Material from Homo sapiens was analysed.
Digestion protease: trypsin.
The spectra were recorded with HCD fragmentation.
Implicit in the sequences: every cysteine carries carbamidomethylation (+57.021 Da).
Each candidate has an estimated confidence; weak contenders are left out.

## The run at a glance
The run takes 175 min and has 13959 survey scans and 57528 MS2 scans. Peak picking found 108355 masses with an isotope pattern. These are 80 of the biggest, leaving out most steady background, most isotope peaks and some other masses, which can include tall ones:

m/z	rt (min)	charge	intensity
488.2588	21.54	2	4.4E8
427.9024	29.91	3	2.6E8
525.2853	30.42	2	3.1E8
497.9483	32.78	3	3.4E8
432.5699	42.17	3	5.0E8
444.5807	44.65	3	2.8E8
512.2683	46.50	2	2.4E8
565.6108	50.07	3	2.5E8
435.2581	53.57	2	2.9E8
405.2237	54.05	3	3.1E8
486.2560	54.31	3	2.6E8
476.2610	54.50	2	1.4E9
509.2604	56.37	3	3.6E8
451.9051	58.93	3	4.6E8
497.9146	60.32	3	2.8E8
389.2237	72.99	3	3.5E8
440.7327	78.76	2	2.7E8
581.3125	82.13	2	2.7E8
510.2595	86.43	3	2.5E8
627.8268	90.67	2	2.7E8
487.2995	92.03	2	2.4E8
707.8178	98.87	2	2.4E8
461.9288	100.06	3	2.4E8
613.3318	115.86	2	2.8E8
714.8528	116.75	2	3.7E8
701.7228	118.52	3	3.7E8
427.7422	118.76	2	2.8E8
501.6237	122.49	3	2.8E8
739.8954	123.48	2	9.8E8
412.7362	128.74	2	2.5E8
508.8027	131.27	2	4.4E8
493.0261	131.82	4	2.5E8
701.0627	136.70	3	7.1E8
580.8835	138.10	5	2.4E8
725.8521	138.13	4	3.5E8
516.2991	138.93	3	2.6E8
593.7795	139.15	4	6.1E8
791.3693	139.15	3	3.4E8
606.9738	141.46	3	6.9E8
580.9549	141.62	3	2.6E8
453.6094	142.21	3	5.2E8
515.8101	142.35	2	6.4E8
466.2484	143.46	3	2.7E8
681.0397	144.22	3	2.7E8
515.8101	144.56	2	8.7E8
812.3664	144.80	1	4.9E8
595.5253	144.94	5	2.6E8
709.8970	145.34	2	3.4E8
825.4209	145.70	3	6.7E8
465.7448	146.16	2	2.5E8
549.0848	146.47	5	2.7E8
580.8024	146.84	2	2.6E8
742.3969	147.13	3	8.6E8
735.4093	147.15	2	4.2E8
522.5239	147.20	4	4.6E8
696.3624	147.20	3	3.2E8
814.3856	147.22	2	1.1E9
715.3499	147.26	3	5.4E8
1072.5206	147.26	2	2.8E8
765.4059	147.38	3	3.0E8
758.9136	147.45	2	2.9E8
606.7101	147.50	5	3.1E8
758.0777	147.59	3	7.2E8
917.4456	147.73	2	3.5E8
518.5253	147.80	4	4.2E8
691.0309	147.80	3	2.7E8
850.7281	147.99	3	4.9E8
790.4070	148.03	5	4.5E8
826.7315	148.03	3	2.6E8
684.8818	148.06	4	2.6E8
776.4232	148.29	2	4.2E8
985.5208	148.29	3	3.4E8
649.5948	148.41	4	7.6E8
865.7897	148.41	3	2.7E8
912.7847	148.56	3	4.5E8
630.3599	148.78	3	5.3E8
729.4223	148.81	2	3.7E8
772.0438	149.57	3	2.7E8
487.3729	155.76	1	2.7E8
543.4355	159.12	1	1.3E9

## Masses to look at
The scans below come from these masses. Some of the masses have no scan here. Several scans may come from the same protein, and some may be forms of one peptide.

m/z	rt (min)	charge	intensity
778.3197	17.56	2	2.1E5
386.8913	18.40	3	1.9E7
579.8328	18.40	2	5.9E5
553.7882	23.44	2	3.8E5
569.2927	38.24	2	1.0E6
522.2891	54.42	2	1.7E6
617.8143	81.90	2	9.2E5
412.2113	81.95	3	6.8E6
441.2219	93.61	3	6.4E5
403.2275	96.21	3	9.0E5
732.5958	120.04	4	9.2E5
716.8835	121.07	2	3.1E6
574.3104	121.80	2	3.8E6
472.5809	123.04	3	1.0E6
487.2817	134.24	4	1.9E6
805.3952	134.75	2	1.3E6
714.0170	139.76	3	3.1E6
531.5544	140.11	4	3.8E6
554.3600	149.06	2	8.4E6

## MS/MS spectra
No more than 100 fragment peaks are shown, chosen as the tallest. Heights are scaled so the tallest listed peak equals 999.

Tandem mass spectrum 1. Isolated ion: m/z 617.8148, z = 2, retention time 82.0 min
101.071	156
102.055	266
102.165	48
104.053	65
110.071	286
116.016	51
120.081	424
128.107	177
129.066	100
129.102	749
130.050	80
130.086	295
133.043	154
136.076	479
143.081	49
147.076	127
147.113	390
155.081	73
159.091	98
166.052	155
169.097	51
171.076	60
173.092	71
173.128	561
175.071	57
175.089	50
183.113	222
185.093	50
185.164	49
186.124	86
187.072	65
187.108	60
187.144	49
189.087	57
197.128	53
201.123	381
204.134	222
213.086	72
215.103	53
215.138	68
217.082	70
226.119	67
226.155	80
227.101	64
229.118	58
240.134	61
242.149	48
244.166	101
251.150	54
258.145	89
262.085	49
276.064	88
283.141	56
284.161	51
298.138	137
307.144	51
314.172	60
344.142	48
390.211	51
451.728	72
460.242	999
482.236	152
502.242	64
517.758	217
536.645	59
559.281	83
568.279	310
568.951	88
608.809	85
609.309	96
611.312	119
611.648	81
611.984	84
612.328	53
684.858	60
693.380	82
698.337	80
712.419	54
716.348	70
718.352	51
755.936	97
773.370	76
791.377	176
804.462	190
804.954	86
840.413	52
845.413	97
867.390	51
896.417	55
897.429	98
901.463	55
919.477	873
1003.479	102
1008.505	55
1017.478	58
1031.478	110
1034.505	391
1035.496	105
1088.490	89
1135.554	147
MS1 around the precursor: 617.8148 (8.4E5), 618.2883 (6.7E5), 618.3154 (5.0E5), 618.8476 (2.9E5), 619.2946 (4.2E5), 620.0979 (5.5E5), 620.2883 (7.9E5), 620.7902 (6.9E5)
Possible sequences:
* VTDPERFWGK	99%
Source protein: Acyl-CoA synthetase short-chain family member 3, mitochondrial (ACSS3, Q9H6R3)
Fragment annotation:
imm(E)	102.055
imm(F)	120.081
y_1-H2O	129.102
y_1-NH3	130.086
y_1	147.113
imm(W)	159.091
a_2	173.128
b_2-H2O	183.113
int. DP-CO	185.093
y_2-H2O	186.124
y_2-NH3	187.108
int. TD-CO	189.087
b_2	201.123
y_2	204.134
int. DP	213.086
int. TD	217.082
int. PE	227.101
b_3-H2O	298.138
y_3	390.211
y_7-NH3^2	451.728
y_7^2	460.242
y_8^2	517.758
y_9-H2O^2	559.281
y_9^2	568.279
parent-H2O^2	608.809
parent-H2O^2 isotope	609.309
y_5	693.380
b_6	698.337
int. PERFW	716.348
int. PERFWG	773.370
b_7	845.413
y_7-H2O	901.463
y_7	919.477
y_8-NH3	1017.478
y_8	1034.505
y_9	1135.554

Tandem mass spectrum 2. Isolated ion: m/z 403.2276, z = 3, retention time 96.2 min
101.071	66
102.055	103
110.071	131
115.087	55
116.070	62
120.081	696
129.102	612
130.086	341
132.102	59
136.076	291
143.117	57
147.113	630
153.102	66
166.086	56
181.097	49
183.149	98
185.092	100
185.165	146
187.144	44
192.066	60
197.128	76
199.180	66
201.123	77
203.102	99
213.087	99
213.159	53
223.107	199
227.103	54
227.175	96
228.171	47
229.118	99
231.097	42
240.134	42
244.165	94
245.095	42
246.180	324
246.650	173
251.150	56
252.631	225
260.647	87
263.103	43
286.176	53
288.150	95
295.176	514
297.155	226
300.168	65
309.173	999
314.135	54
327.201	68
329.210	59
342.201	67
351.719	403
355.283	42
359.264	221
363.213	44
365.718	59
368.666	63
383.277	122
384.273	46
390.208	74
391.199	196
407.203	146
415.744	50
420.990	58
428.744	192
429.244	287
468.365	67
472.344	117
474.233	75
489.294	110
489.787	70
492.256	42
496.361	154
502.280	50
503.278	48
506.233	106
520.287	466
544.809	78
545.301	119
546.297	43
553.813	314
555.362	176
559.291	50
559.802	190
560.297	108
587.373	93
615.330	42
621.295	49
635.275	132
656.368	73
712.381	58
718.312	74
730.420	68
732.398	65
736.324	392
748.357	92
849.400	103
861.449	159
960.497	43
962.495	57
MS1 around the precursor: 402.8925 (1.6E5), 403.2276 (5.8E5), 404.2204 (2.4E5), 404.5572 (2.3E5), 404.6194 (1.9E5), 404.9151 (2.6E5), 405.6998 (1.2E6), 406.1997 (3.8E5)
Possible sequences:
* TERSFDLLVK	99%
Source protein: Calcyclin-binding protein (CACYBP, Q9HB71)
Fragment annotation:
imm(E)	102.055
imm(F)	120.081
y_1-H2O	129.102
y_1-NH3	130.086
y_1	147.113
a_2	203.102
b_2-H2O	213.087
y_2-H2O	228.171
b_2	231.097
y_2	246.180
int. DLL	342.201
y_3	359.264
b_6^2	368.666
y_4	472.344
b_4	474.233
y_8^2	489.294
int. RSFD	506.233
y_9-H2O^2	544.809
y_9-NH3^2	545.301
y_9^2	553.813
y_5	587.373
b_5	621.295
b_6-H2O	718.312
b_6	736.324
b_7	849.400
b_8	962.495

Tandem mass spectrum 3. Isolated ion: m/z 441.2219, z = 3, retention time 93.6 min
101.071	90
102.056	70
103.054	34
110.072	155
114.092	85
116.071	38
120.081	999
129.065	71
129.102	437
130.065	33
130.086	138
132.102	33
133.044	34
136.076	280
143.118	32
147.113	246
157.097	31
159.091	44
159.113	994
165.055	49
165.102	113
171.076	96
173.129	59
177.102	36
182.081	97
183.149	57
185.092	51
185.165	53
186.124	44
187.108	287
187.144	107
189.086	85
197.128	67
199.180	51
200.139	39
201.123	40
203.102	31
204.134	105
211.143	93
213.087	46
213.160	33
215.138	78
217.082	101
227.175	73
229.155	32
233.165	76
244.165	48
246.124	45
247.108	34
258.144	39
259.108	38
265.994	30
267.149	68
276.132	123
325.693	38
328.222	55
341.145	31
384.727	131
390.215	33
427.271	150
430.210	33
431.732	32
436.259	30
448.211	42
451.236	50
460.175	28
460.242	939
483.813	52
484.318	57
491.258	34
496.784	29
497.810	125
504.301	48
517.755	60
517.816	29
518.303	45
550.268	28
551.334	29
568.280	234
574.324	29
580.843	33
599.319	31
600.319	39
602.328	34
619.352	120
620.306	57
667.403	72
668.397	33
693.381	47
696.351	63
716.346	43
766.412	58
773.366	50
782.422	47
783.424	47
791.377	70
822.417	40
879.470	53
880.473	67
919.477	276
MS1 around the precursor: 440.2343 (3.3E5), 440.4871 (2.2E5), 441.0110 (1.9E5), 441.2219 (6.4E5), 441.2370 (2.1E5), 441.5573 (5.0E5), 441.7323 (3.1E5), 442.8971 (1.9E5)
Relative to scan 1, the neutral mass is about 87.03 Da heavier. Recurring here: that scan's y_1, y_2, y_3, y_5, y_7, y_7^2, y_8^2 and y_9^2.
Possible sequences:
* SVTDPERFWGK	99%
Source protein: Acyl-CoA synthetase short-chain family member 3, mitochondrial (ACSS3, Q9H6R3)
Fragment annotation:
imm(E)	102.056
imm(F)	120.081
y_1-H2O	129.102
y_1-NH3	130.086
y_1	147.113
imm(W)	159.091
a_2	159.113
int. VT-CO	173.129
int. DP-CO	185.092
y_2-H2O	186.124
b_2	187.108
int. TD-CO	189.086
int. VT	201.123
y_2	204.134
int. DP	213.087
int. TD	217.082
y_3	390.215
y_7-H2O^2	451.236
y_7^2	460.242
y_8^2	517.755
y_9^2	568.280
y_5	693.381
int. PERFW	716.346
int. PERFWG	773.366
y_6	822.417
y_7	919.477

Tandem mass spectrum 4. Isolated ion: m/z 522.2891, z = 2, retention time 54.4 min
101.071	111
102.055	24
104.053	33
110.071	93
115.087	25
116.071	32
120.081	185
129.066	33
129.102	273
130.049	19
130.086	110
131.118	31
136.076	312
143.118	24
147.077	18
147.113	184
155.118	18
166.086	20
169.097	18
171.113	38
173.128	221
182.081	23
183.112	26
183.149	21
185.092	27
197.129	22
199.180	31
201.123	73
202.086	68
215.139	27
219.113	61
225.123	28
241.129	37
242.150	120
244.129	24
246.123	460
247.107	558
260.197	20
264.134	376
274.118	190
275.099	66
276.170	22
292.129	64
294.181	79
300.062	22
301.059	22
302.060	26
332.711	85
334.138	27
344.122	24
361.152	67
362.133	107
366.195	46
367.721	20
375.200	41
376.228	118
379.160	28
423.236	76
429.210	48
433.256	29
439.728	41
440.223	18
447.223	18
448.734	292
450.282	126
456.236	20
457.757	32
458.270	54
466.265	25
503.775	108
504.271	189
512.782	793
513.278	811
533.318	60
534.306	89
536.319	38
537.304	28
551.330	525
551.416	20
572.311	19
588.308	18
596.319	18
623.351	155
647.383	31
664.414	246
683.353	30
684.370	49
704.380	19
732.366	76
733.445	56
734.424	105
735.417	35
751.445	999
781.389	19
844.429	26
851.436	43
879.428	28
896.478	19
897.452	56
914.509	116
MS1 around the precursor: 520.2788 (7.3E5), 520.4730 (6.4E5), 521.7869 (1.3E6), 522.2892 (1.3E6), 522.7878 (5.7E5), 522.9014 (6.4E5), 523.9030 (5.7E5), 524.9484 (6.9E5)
Possible sequences:
* QYSLTRFK with an M+1 precursor	99%
Source protein: Acyl-CoA synthetase short-chain family member 3, mitochondrial (ACSS3, Q9H6R3)
Fragment annotation:
a_1	101.071
imm(F)	120.081
y_1-H2O	129.102
y_1-NH3	130.086
imm(Y)	136.076
y_1	147.113
int. SL-CO	173.128
int. SL-H2O	183.112
int. LT-H2O	197.129
int. SL	201.123
int. LT	215.139
a_2	264.134
b_2-H2O	274.118
b_2-NH3	275.099
y_4^2	276.170
b_2	292.129
y_2	294.181
y_5^2	332.711
b_3-H2O	361.152
b_3-NH3	362.133
b_6-H2O^2	366.195
b_6^2	375.200
y_6^2	376.228
b_3	379.160
y_3-NH3	433.256
b_7-H2O^2	439.728
b_7-NH3^2	440.223
b_7^2	448.734
y_3	450.282
y_7^2	457.757
int. SLTR	458.270
parent-H2O^2	512.782
parent-NH3^2	513.278
y_4-H2O	533.318
y_4-NH3	534.306
y_4	551.330
y_5-NH3	647.383
y_5	664.414
b_6-NH3	732.366
y_6-NH3	734.424
y_6	751.445
b_7-NH3	879.428
y_7	914.509

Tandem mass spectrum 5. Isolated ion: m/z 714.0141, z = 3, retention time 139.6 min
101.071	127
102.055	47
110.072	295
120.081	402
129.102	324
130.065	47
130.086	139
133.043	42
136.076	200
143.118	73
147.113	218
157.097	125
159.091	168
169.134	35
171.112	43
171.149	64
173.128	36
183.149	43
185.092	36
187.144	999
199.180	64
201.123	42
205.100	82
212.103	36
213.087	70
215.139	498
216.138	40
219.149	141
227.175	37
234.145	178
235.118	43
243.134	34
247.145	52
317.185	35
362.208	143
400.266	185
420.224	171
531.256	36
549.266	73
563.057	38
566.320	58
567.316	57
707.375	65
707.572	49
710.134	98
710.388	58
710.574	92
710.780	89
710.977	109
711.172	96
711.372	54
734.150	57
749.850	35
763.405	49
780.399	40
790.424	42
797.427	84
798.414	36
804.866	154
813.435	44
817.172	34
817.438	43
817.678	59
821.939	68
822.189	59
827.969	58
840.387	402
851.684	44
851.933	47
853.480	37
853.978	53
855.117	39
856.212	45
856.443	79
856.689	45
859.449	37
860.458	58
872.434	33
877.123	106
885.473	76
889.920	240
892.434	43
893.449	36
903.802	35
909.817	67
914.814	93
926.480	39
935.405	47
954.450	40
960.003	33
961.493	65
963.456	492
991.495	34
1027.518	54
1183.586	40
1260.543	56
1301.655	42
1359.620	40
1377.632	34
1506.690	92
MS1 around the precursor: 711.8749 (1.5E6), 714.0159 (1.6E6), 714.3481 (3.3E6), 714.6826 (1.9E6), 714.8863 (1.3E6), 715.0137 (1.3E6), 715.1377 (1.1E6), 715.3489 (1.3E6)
Possible sequences:
* TLFVAGERCDVETLEWSK	99%
Source protein: Acyl-CoA synthetase short-chain family member 3, mitochondrial (ACSS3, Q9H6R3)
Fragment annotation:
imm(E)	102.055
imm(F)	120.081
y_1-H2O	129.102
y_1-NH3	130.086
imm(C(cam))	133.043
int. VA-CO	143.118
y_1	147.113
imm(W)	159.091
int. VA	171.112
a_2	187.144
b_2	215.139
int. FV-CO	219.149
y_2	234.145
int. LE	243.134
int. FV	247.145
b_3	362.208
y_3	420.224
y_4-H2O	531.256
y_4	549.266
y_6	763.405
y_13^2	804.866
y_14^2	840.387
y_15^2	889.920
y_7	892.434
y_16-H2O^2	954.450
y_16^2	963.456
b_12	1377.632

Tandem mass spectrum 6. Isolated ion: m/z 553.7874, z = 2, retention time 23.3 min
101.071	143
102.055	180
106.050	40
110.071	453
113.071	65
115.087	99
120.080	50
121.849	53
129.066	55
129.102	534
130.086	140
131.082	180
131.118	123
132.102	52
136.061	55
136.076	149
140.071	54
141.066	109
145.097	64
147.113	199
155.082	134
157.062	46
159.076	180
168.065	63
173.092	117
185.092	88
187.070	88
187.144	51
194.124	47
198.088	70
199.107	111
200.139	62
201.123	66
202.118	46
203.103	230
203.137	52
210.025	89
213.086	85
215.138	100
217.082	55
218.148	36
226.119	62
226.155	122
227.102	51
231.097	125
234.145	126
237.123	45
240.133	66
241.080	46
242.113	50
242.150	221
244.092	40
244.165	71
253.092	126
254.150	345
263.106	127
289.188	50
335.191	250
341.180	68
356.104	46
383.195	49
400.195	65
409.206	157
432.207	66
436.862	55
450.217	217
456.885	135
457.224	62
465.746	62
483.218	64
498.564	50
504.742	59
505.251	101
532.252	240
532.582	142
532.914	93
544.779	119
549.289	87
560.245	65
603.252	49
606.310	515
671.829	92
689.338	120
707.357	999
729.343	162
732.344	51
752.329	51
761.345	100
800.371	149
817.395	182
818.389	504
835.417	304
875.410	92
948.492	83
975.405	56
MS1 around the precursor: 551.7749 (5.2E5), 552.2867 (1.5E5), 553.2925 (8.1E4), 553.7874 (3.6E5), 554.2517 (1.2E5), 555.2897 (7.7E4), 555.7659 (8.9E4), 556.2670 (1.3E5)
Possible sequences:
* GTIQTGVDTSK	99%
Source protein: Perilipin-4 (PLIN4, Q96Q06)
Fragment annotation:
imm(Q)	101.071
y_1-H2O	129.102
y_1-NH3	130.086
a_2	131.082
b_2-H2O	141.066
y_1	147.113
b_2	159.076
int. TI-CO	187.144
int. TI	215.138
int. DT	217.082
y_2	234.145
int. IQ	242.150
a_3	244.165
b_3-H2O	254.150
y_3	335.191
b_4-NH3	383.195
y_8-H2O^2	409.206
y_4-H2O	432.207
y_4	450.217
y_9-H2O^2	465.746
parent-H2O^2	544.779
y_5	549.289
y_6	606.310
y_7-H2O	689.338
y_7	707.357
y_8-H2O	817.395
y_8-NH3	818.389
y_8	835.417
y_9	948.492

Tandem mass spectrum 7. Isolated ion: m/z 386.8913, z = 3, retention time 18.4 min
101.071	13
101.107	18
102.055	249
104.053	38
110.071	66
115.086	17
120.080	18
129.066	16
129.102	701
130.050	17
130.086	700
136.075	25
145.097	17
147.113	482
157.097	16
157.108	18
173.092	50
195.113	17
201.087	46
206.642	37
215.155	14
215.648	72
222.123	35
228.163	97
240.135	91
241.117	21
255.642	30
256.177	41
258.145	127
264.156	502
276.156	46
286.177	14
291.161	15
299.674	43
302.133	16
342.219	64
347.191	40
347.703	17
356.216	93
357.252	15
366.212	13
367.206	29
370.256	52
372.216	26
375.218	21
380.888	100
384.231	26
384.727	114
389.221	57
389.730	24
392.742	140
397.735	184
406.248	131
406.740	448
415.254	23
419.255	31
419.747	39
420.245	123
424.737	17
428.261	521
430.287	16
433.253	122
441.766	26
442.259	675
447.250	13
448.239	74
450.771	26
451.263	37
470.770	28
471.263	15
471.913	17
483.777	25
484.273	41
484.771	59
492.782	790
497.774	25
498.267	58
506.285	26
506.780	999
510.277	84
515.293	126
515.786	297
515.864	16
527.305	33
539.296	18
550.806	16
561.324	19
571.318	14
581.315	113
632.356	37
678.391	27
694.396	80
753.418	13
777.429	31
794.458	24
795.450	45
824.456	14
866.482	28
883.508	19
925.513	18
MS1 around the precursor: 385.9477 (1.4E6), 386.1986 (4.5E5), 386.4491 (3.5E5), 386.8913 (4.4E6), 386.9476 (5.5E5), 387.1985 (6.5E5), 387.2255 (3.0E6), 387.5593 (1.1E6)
Possible sequences:
* RVRDALTAEK	99%
Source protein: Calcyclin-binding protein (CACYBP, Q9HB71)
Fragment annotation:
imm(K)	101.107
imm(E)	102.055
b_2-NH3^2	120.080
y_1-H2O	129.102
y_1-NH3	130.086
int. TA-CO	145.097
y_1	147.113
int. TA	173.092
int. AE	201.087
b_3^2	206.642
b_4-NH3^2	255.642
b_2	256.177
y_2-H2O	258.145
b_4^2	264.156
y_2	276.156
int. ALT	286.177
b_5-NH3^2	291.161
b_5^2	299.674
int. TAE	302.133
y_3	347.191
b_6-NH3^2	347.703
b_6^2	356.216
parent-H2O^3	380.888
b_7-H2O^2	397.735
b_7^2	406.740
b_8-H2O^2	433.253
b_8^2	442.259
y_4	448.239
b_9-H2O^2	497.774
b_9-NH3^2	498.267
b_9^2	506.780
b_4-NH3	510.277
b_4	527.305
y_5	561.324
b_5-NH3	581.315
y_6	632.356
b_6-NH3	694.396
b_7-H2O	794.458
b_7-NH3	795.450
b_8-NH3	866.482
b_8	883.508

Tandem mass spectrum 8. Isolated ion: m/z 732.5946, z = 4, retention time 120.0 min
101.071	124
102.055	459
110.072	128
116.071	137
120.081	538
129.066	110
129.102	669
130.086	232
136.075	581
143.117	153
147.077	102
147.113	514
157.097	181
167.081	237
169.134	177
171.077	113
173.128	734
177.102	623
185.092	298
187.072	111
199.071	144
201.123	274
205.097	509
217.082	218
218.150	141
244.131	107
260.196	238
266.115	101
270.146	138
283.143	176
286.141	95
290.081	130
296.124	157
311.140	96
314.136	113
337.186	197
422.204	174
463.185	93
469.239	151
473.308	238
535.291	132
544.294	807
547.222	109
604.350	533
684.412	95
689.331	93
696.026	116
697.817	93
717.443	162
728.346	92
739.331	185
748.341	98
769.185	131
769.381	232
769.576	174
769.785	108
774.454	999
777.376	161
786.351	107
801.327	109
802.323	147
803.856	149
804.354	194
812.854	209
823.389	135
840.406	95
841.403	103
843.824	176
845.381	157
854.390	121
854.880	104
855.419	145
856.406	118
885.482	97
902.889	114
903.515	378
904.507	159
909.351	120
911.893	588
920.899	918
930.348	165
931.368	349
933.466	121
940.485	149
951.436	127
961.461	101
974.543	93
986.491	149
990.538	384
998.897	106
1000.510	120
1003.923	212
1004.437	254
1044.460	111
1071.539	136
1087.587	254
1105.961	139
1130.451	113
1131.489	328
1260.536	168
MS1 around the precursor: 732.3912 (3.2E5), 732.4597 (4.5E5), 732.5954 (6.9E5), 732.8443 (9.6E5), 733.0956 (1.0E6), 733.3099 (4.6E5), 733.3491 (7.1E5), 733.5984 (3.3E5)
Possible sequences:
* ECKEKEKPSYDTETDPSEGLMNVLK	99%
Source protein: Calcyclin-binding protein (CACYBP, Q9HB71)
Fragment annotation:
a_1	102.055
y_1-H2O	129.102
y_1-NH3	130.086
imm(Y)	136.075
y_1	147.113
int. PS-CO	157.097
int. PS-H2O	167.081
int. PS	185.092
int. EG	187.072
int. DT-H2O	199.071
int. DT	217.082
y_2	260.196
b_2	290.081
int. TDP-H2O	296.124
int. TDP	314.136
int. PSYD	463.185
y_4	473.308
y_10-H2O^2	535.291
y_10^2	544.294
b_4	547.222
y_5	604.350
b_11^2	697.817
y_6	717.443
parent-NH3^4	728.346
b_12-H2O^2	739.331
b_12^2	748.341
y_7	774.454
b_6-H2O	786.351
b_13-H2O^2	803.856
b_6	804.354
b_13^2	812.854
b_14-H2O^2	854.390
b_14-NH3^2	854.880
y_8-H2O	885.482
b_15-H2O^2	911.893
b_15^2	920.899
y_9	990.538
b_17-H2O^2	1003.923
b_17-NH3^2	1004.437
y_10	1087.587
b_19^2	1105.961

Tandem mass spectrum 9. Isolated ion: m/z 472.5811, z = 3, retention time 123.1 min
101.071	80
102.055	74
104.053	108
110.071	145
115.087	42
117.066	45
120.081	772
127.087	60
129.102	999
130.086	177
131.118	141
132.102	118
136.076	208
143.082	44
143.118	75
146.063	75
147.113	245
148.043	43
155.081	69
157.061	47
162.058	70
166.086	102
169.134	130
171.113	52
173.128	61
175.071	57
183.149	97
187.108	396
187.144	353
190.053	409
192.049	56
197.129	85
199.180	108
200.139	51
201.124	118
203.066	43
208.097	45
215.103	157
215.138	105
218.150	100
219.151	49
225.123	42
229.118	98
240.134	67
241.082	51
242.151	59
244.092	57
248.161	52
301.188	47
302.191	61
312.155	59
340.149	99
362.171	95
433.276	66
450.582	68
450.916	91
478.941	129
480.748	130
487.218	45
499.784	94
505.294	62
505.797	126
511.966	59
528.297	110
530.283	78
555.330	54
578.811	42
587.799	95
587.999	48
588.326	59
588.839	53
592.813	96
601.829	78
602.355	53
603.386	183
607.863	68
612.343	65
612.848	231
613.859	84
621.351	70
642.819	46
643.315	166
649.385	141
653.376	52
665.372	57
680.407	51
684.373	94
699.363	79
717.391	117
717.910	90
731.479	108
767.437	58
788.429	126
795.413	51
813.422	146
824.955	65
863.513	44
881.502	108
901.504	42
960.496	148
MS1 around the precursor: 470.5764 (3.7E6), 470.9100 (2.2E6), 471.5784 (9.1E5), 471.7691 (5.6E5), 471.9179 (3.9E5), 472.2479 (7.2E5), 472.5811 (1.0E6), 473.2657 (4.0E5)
Possible sequences:
* LQDVFEFRYAK	99%
Source protein: Bromodomain-containing protein 2 (BRD2, P25440)
Fragment annotation:
imm(Q)	101.071
imm(E)	102.055
imm(F)	120.081
y_1-H2O	129.102
y_1-NH3	130.086
imm(Y)	136.076
y_1	147.113
y_2-H2O	200.139
y_2-NH3	201.124
y_2	218.150
b_2-NH3	225.123
b_2	242.151
b_3-NH3	340.149
int. DVF	362.171
y_7^2	480.748
y_8^2	530.283
y_9^2	587.799
y_10-H2O^2	642.819
y_10-NH3^2	643.315
y_5	684.373
y_6-H2O	795.413
y_6	813.422
y_7	960.496

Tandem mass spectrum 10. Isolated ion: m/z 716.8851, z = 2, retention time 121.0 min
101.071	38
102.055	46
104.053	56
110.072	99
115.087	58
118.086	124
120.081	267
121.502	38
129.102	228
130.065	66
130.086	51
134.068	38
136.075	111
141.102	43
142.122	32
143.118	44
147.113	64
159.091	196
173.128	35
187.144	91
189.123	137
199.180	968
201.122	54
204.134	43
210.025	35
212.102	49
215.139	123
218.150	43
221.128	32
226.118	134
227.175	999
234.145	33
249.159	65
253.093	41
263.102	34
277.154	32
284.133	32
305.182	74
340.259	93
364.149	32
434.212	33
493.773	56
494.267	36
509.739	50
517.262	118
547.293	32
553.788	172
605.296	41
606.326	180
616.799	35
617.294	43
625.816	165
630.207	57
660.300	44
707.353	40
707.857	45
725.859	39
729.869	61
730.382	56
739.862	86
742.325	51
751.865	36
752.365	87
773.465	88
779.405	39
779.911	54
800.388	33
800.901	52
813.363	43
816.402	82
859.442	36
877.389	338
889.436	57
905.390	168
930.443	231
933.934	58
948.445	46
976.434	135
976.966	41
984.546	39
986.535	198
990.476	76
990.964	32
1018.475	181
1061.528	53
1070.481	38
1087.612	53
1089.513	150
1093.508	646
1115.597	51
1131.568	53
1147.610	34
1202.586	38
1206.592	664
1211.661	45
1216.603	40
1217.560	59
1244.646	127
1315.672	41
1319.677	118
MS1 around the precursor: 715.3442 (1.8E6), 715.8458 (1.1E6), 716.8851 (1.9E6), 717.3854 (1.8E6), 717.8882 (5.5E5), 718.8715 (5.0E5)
Possible sequences:
* ILIYNRPNMEAV	99%
Source protein: Acyl-CoA synthetase short-chain family member 3, mitochondrial (ACSS3, Q9H6R3)
Fragment annotation:
imm(E)	102.055
imm(M)	104.053
y_1	118.086
imm(Y)	136.075
y_2	189.123
a_2	199.180
int. PN	212.102
b_2	227.175
int. IY-CO	249.159
int. IY	277.154
b_3	340.259
int. YNR	434.212
y_6	660.300
b_6	773.465
y_7	816.402
y_8	930.443
a_9	1087.612
y_9	1093.508
b_9	1115.597
y_10	1206.592
b_10	1244.646
b_11	1315.672
y_11	1319.677

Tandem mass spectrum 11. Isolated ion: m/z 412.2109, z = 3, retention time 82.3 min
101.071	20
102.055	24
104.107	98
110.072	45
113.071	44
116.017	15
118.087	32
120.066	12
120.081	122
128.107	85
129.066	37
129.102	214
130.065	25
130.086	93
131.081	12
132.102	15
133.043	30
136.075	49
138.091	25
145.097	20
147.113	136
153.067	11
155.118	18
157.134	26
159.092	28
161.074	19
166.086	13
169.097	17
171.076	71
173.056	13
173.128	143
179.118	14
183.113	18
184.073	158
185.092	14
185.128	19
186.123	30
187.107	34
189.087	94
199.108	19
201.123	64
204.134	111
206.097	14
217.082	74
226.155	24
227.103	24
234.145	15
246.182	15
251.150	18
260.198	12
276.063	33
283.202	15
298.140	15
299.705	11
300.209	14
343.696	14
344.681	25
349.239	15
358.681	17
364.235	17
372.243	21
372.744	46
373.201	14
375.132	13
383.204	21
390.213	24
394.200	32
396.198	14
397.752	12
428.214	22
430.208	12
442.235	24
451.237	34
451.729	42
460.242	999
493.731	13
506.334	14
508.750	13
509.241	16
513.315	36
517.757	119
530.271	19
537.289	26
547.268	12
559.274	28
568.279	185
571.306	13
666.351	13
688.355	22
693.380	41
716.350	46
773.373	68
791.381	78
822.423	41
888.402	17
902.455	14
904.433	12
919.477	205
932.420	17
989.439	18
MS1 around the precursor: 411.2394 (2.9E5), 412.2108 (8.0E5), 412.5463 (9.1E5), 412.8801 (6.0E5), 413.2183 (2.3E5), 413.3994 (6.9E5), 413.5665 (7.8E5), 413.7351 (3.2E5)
Same neutral mass as scan 1, in a different charge state and at about the same time. Recurring here: scan 1's y_1, y_2, y_3, y_5, y_7, y_7^2, y_8^2 and y_9^2.
Possible sequences:
* VTDPERFWGK	99%
Source protein: Acyl-CoA synthetase short-chain family member 3, mitochondrial (ACSS3, Q9H6R3)
Fragment annotation:
imm(E)	102.055
imm(F)	120.081
y_1-H2O	129.102
y_1-NH3	130.086
y_1	147.113
imm(W)	159.092
a_2	173.128
b_2-H2O	183.113
y_2-H2O	186.123
y_2-NH3	187.107
int. TD-CO	189.087
int. PE-CO	199.108
b_2	201.123
y_2	204.134
int. TD	217.082
int. PE	227.103
b_3-H2O	298.140
int. PER	383.204
y_3	390.213
y_7-H2O^2	451.237
y_7-NH3^2	451.729
y_7^2	460.242
y_8-H2O^2	508.750
y_8-NH3^2	509.241
y_8^2	517.757
int. PERF	530.271
y_9-H2O^2	559.274
y_9^2	568.279
y_5	693.380
int. PERFW	716.350
int. PERFWG	773.373
y_6	822.423
y_7-NH3	902.455
y_7	919.477

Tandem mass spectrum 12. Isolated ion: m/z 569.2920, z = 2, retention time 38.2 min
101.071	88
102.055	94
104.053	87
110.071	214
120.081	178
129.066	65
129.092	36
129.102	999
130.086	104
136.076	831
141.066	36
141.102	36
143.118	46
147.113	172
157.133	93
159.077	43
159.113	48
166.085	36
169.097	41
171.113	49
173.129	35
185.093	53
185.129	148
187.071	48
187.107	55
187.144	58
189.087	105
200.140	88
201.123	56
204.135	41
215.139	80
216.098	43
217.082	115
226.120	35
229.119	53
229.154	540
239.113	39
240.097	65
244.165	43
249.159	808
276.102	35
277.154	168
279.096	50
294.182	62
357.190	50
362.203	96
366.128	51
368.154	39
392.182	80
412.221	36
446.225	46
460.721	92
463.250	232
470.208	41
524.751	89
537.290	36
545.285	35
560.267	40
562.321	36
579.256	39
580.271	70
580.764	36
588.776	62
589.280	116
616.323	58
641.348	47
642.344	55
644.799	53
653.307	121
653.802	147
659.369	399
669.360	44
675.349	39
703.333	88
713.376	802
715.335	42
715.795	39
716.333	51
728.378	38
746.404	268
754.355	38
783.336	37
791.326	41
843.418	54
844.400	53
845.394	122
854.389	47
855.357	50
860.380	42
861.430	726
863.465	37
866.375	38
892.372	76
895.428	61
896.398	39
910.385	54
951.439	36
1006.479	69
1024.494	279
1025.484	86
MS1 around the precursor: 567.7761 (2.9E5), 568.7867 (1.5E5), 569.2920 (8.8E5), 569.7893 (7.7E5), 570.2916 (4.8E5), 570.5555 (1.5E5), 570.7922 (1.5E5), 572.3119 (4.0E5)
Possible sequences:
* IYDSPVTNTK	99%
Source protein: Acyl-CoA synthetase short-chain family member 3, mitochondrial (ACSS3, Q9H6R3)
Fragment annotation:
y_1-H2O	129.102
y_1-NH3	130.086
imm(Y)	136.076
y_1	147.113
a_2	249.159
b_2	277.154
y_3	362.203
int. YDS	366.128
b_3	392.182
int. PVTN	412.221
y_4-NH3	446.225
y_4	463.250
y_5	562.321
y_6-NH3	642.344
y_6	659.369
y_7	746.404
y_8-H2O	843.418
y_8-NH3	844.400
y_8	861.430
y_9-H2O	1006.479
y_9	1024.494

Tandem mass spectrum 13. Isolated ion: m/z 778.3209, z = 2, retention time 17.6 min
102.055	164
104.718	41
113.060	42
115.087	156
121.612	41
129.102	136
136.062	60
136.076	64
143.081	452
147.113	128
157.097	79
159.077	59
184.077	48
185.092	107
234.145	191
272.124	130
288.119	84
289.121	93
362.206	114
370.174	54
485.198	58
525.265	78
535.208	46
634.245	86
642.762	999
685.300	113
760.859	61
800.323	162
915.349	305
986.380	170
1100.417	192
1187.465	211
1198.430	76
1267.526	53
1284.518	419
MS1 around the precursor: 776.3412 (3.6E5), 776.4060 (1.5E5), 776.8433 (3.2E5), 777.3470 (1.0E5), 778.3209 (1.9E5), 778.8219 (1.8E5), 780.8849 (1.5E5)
Possible sequences:
* AAEPSNADDCYQSK	99%
Source protein: Serine racemase (SRR, Q9GZT4)
Fragment annotation:
imm(E)	102.055
a_2	115.087
y_1-H2O	129.102
imm(Y)	136.076
b_2	143.081
y_1	147.113
int. PS-CO	157.097
int. PS	185.092
y_2	234.145
b_3	272.124
y_3	362.206
int. PSNA	370.174
int. PSNAD	485.198
y_4	525.265
y_11-NH3^2	634.245
y_11^2	642.762
y_5	685.300
y_6	800.323
y_7	915.349
y_8	986.380
y_10	1187.465
y_11	1284.518

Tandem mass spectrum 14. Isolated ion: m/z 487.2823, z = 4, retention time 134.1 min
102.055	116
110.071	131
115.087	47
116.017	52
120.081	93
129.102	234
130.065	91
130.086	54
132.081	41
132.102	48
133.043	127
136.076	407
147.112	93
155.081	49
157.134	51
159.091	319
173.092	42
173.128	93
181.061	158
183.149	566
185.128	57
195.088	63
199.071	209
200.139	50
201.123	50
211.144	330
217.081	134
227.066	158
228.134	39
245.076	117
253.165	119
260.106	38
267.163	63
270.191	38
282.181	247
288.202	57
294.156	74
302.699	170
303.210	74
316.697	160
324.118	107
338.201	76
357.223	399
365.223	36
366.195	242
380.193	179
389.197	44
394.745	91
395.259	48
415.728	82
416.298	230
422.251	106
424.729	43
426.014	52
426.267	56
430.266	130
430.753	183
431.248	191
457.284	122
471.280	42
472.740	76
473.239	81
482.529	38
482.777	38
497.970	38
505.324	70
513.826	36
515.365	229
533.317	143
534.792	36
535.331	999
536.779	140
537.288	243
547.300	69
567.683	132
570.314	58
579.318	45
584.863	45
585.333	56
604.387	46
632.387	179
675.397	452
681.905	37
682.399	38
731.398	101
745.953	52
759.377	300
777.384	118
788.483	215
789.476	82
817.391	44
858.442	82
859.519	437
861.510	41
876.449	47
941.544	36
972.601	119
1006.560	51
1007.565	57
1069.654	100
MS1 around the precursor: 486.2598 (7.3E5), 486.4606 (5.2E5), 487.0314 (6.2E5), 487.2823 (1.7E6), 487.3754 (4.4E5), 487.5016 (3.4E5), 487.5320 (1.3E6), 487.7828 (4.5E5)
Possible sequences:
* EDPLKGHVPLALCVLRK with an M+1 precursor	99%
Source protein: Acyl-CoA synthetase short-chain family member 3, mitochondrial (ACSS3, Q9H6R3)
Fragment annotation:
a_1	102.055
imm(H)	110.071
y_1-H2O	129.102
y_1-NH3	130.086
imm(C(cam))	133.043
y_1	147.112
int. LA-CO	157.134
int. PL-CO	183.149
int. LA	185.128
int. GH	195.088
y_3-NH3^2	200.139
int. PL	211.144
a_2	217.081
b_2-H2O	227.066
b_2	245.076
int. CV	260.106
int. LR	270.191
int. PLA	282.181
int. GHV	294.156
y_2	303.210
b_3-H2O	324.118
y_5^2	338.201
y_9^3	357.223
b_7-H2O^2	380.193
b_7^2	389.197
y_6^2	394.745
y_3	416.298
int. KGHV	422.251
y_15^4	426.014
y_15^4 isotope	426.267
y_7^2	430.266
parent-H2O^4	482.529
parent-NH3^4	482.777
y_4	515.365
int. PLKGH	533.317
b_10-H2O^2	534.792
y_9^2	535.331
y_15^3	567.683
b_11-H2O^2	570.314
b_11^2	579.318
y_10^2	584.863
int. PLKGHV	632.387
y_5	675.397
y_12^2	681.905
y_13^2	745.953
b_7-H2O	759.377
b_7	777.384
y_6	788.483
b_8-H2O	858.442
y_7	859.519
b_8	876.449
y_8	972.601
y_9	1069.654

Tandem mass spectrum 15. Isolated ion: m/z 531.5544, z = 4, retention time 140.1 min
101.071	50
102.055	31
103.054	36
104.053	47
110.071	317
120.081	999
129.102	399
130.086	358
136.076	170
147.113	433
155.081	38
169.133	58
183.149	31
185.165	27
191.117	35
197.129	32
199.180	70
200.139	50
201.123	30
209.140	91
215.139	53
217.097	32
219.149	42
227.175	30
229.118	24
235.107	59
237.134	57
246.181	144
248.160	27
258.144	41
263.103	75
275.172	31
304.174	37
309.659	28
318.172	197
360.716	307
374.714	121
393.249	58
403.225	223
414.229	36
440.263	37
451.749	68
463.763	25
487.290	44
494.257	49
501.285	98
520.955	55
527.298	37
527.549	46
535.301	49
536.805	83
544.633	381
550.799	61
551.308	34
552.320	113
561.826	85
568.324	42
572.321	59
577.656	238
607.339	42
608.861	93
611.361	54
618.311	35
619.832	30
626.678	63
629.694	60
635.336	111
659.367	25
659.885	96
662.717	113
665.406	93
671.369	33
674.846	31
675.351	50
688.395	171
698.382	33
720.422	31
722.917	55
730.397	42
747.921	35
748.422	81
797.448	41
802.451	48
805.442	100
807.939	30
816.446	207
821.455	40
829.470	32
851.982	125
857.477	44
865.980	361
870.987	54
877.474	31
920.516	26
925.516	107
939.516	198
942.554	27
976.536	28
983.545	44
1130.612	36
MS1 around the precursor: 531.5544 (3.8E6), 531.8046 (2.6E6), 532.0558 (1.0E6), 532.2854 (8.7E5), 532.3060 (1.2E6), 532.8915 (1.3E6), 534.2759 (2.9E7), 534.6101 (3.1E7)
Possible sequences:
* HVRQNIGPVAAFRNAVFVK	99%
Source protein: Acyl-CoA synthetase short-chain family member 3, mitochondrial (ACSS3, Q9H6R3)
Fragment annotation:
imm(Q)	101.071
imm(H)	110.071
imm(F)	120.081
y_1-H2O	129.102
y_1-NH3	130.086
y_1	147.113
int. GP	155.081
y_3^2	197.129
a_2	209.140
b_2	237.134
y_2	246.181
b_5-NH3^2	309.659
b_5^2	318.172
b_6^2	374.714
y_3	393.249
b_7^2	403.225
y_12^3	440.263
b_8^2	451.749
b_9^2	501.285
b_14^3	520.955
parent-NH3^4	527.298
parent-NH3^4 isotope	527.549
b_10^2	536.805
b_15^3	544.633
y_10^2	561.826
b_11^2	572.321
b_16^3	577.656
a_5	607.339
y_11^2	611.361
b_5-NH3	618.311
b_17^3	626.678
y_17^3	629.694
b_5	635.336
y_12^2	659.885
y_18^3	662.717
y_13^2	688.395
a_6	720.422
b_6	748.422
b_7	805.442
b_15-NH3^2	807.939
b_15^2	816.446
b_16^2	865.980
b_17^2	939.516
b_9-H2O	983.545

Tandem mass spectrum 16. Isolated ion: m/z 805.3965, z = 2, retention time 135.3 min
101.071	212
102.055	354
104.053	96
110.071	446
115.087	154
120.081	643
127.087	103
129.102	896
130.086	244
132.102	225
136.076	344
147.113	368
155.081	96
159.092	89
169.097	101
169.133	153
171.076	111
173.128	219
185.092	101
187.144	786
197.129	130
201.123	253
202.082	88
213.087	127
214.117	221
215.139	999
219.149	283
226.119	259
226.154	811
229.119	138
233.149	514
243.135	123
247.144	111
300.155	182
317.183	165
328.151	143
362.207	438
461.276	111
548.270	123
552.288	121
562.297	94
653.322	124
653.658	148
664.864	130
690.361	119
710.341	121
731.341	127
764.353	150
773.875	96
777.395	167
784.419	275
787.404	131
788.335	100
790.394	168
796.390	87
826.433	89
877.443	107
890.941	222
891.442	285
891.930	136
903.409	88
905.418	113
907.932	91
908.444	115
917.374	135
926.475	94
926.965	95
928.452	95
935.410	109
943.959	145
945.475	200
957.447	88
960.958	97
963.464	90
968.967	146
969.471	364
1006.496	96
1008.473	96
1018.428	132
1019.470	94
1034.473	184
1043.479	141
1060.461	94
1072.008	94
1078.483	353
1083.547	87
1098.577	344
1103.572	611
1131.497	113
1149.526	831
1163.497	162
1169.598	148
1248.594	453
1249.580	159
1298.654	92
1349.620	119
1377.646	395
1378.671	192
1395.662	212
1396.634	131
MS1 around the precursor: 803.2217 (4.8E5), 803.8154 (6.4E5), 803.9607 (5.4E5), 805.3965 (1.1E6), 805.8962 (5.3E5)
Against scan 5, this peptide measures about 530.24 Da lighter. Recurring here: scan 5's b_2, b_3 and b_12.
Possible sequences:
* TLFVAGERCDVETL	99%
Source protein: Acyl-CoA synthetase short-chain family member 3, mitochondrial (ACSS3, Q9H6R3)
Fragment annotation:
imm(E)	102.055
imm(F)	120.081
y_1	132.102
a_2	187.144
b_2-H2O	197.129
b_2	215.139
y_2	233.149
b_3	362.207
b_4	461.276
b_13-NH3^2	731.341
parent-H2O^2	796.390
y_9	1078.483
b_10	1149.526
b_11	1248.594
b_12	1377.646
y_12	1395.662

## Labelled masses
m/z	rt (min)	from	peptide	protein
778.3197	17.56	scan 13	AAEPSNADDCYQSK	SRR
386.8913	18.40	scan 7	RVRDALTAEK	CACYBP
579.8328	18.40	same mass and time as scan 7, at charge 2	RVRDALTAEK	CACYBP
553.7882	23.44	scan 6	GTIQTGVDTSK	PLIN4
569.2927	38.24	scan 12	IYDSPVTNTK	ACSS3
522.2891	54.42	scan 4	QYSLTRFK with an M+1 precursor	ACSS3
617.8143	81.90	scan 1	VTDPERFWGK	ACSS3
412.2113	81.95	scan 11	VTDPERFWGK	ACSS3
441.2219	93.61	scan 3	SVTDPERFWGK	ACSS3
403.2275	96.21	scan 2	TERSFDLLVK	CACYBP
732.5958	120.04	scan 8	ECKEKEKPSYDTETDPSEGLMNVLK	CACYBP
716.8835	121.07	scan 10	ILIYNRPNMEAV	ACSS3
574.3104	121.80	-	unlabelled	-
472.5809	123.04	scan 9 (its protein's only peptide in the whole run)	LQDVFEFRYAK	BRD2 (rests on one peptide)
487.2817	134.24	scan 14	EDPLKGHVPLALCVLRK with an M+1 precursor	ACSS3
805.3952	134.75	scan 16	TLFVAGERCDVETL	ACSS3
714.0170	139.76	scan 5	TLFVAGERCDVETLEWSK	ACSS3
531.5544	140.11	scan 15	HVRQNIGPVAAFRNAVFVK	ACSS3
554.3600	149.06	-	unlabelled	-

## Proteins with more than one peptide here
- Scans 1, 3, 4, 5, 10, 11, 12, 14, 15 and 16: 9 peptides of Acyl-CoA synthetase short-chain family member 3, mitochondrial (ACSS3, Q9H6R3). These scans cover residues 69-79, 132-141, 252-263, 412-437, 590-606 and 622-640 of its 686 residues.
- Scans 2, 7 and 8: 3 peptides of Calcyclin-binding protein (CACYBP, Q9HB71). These scans cover residues 24-33, 109-118 and 172-196 of its 228 residues.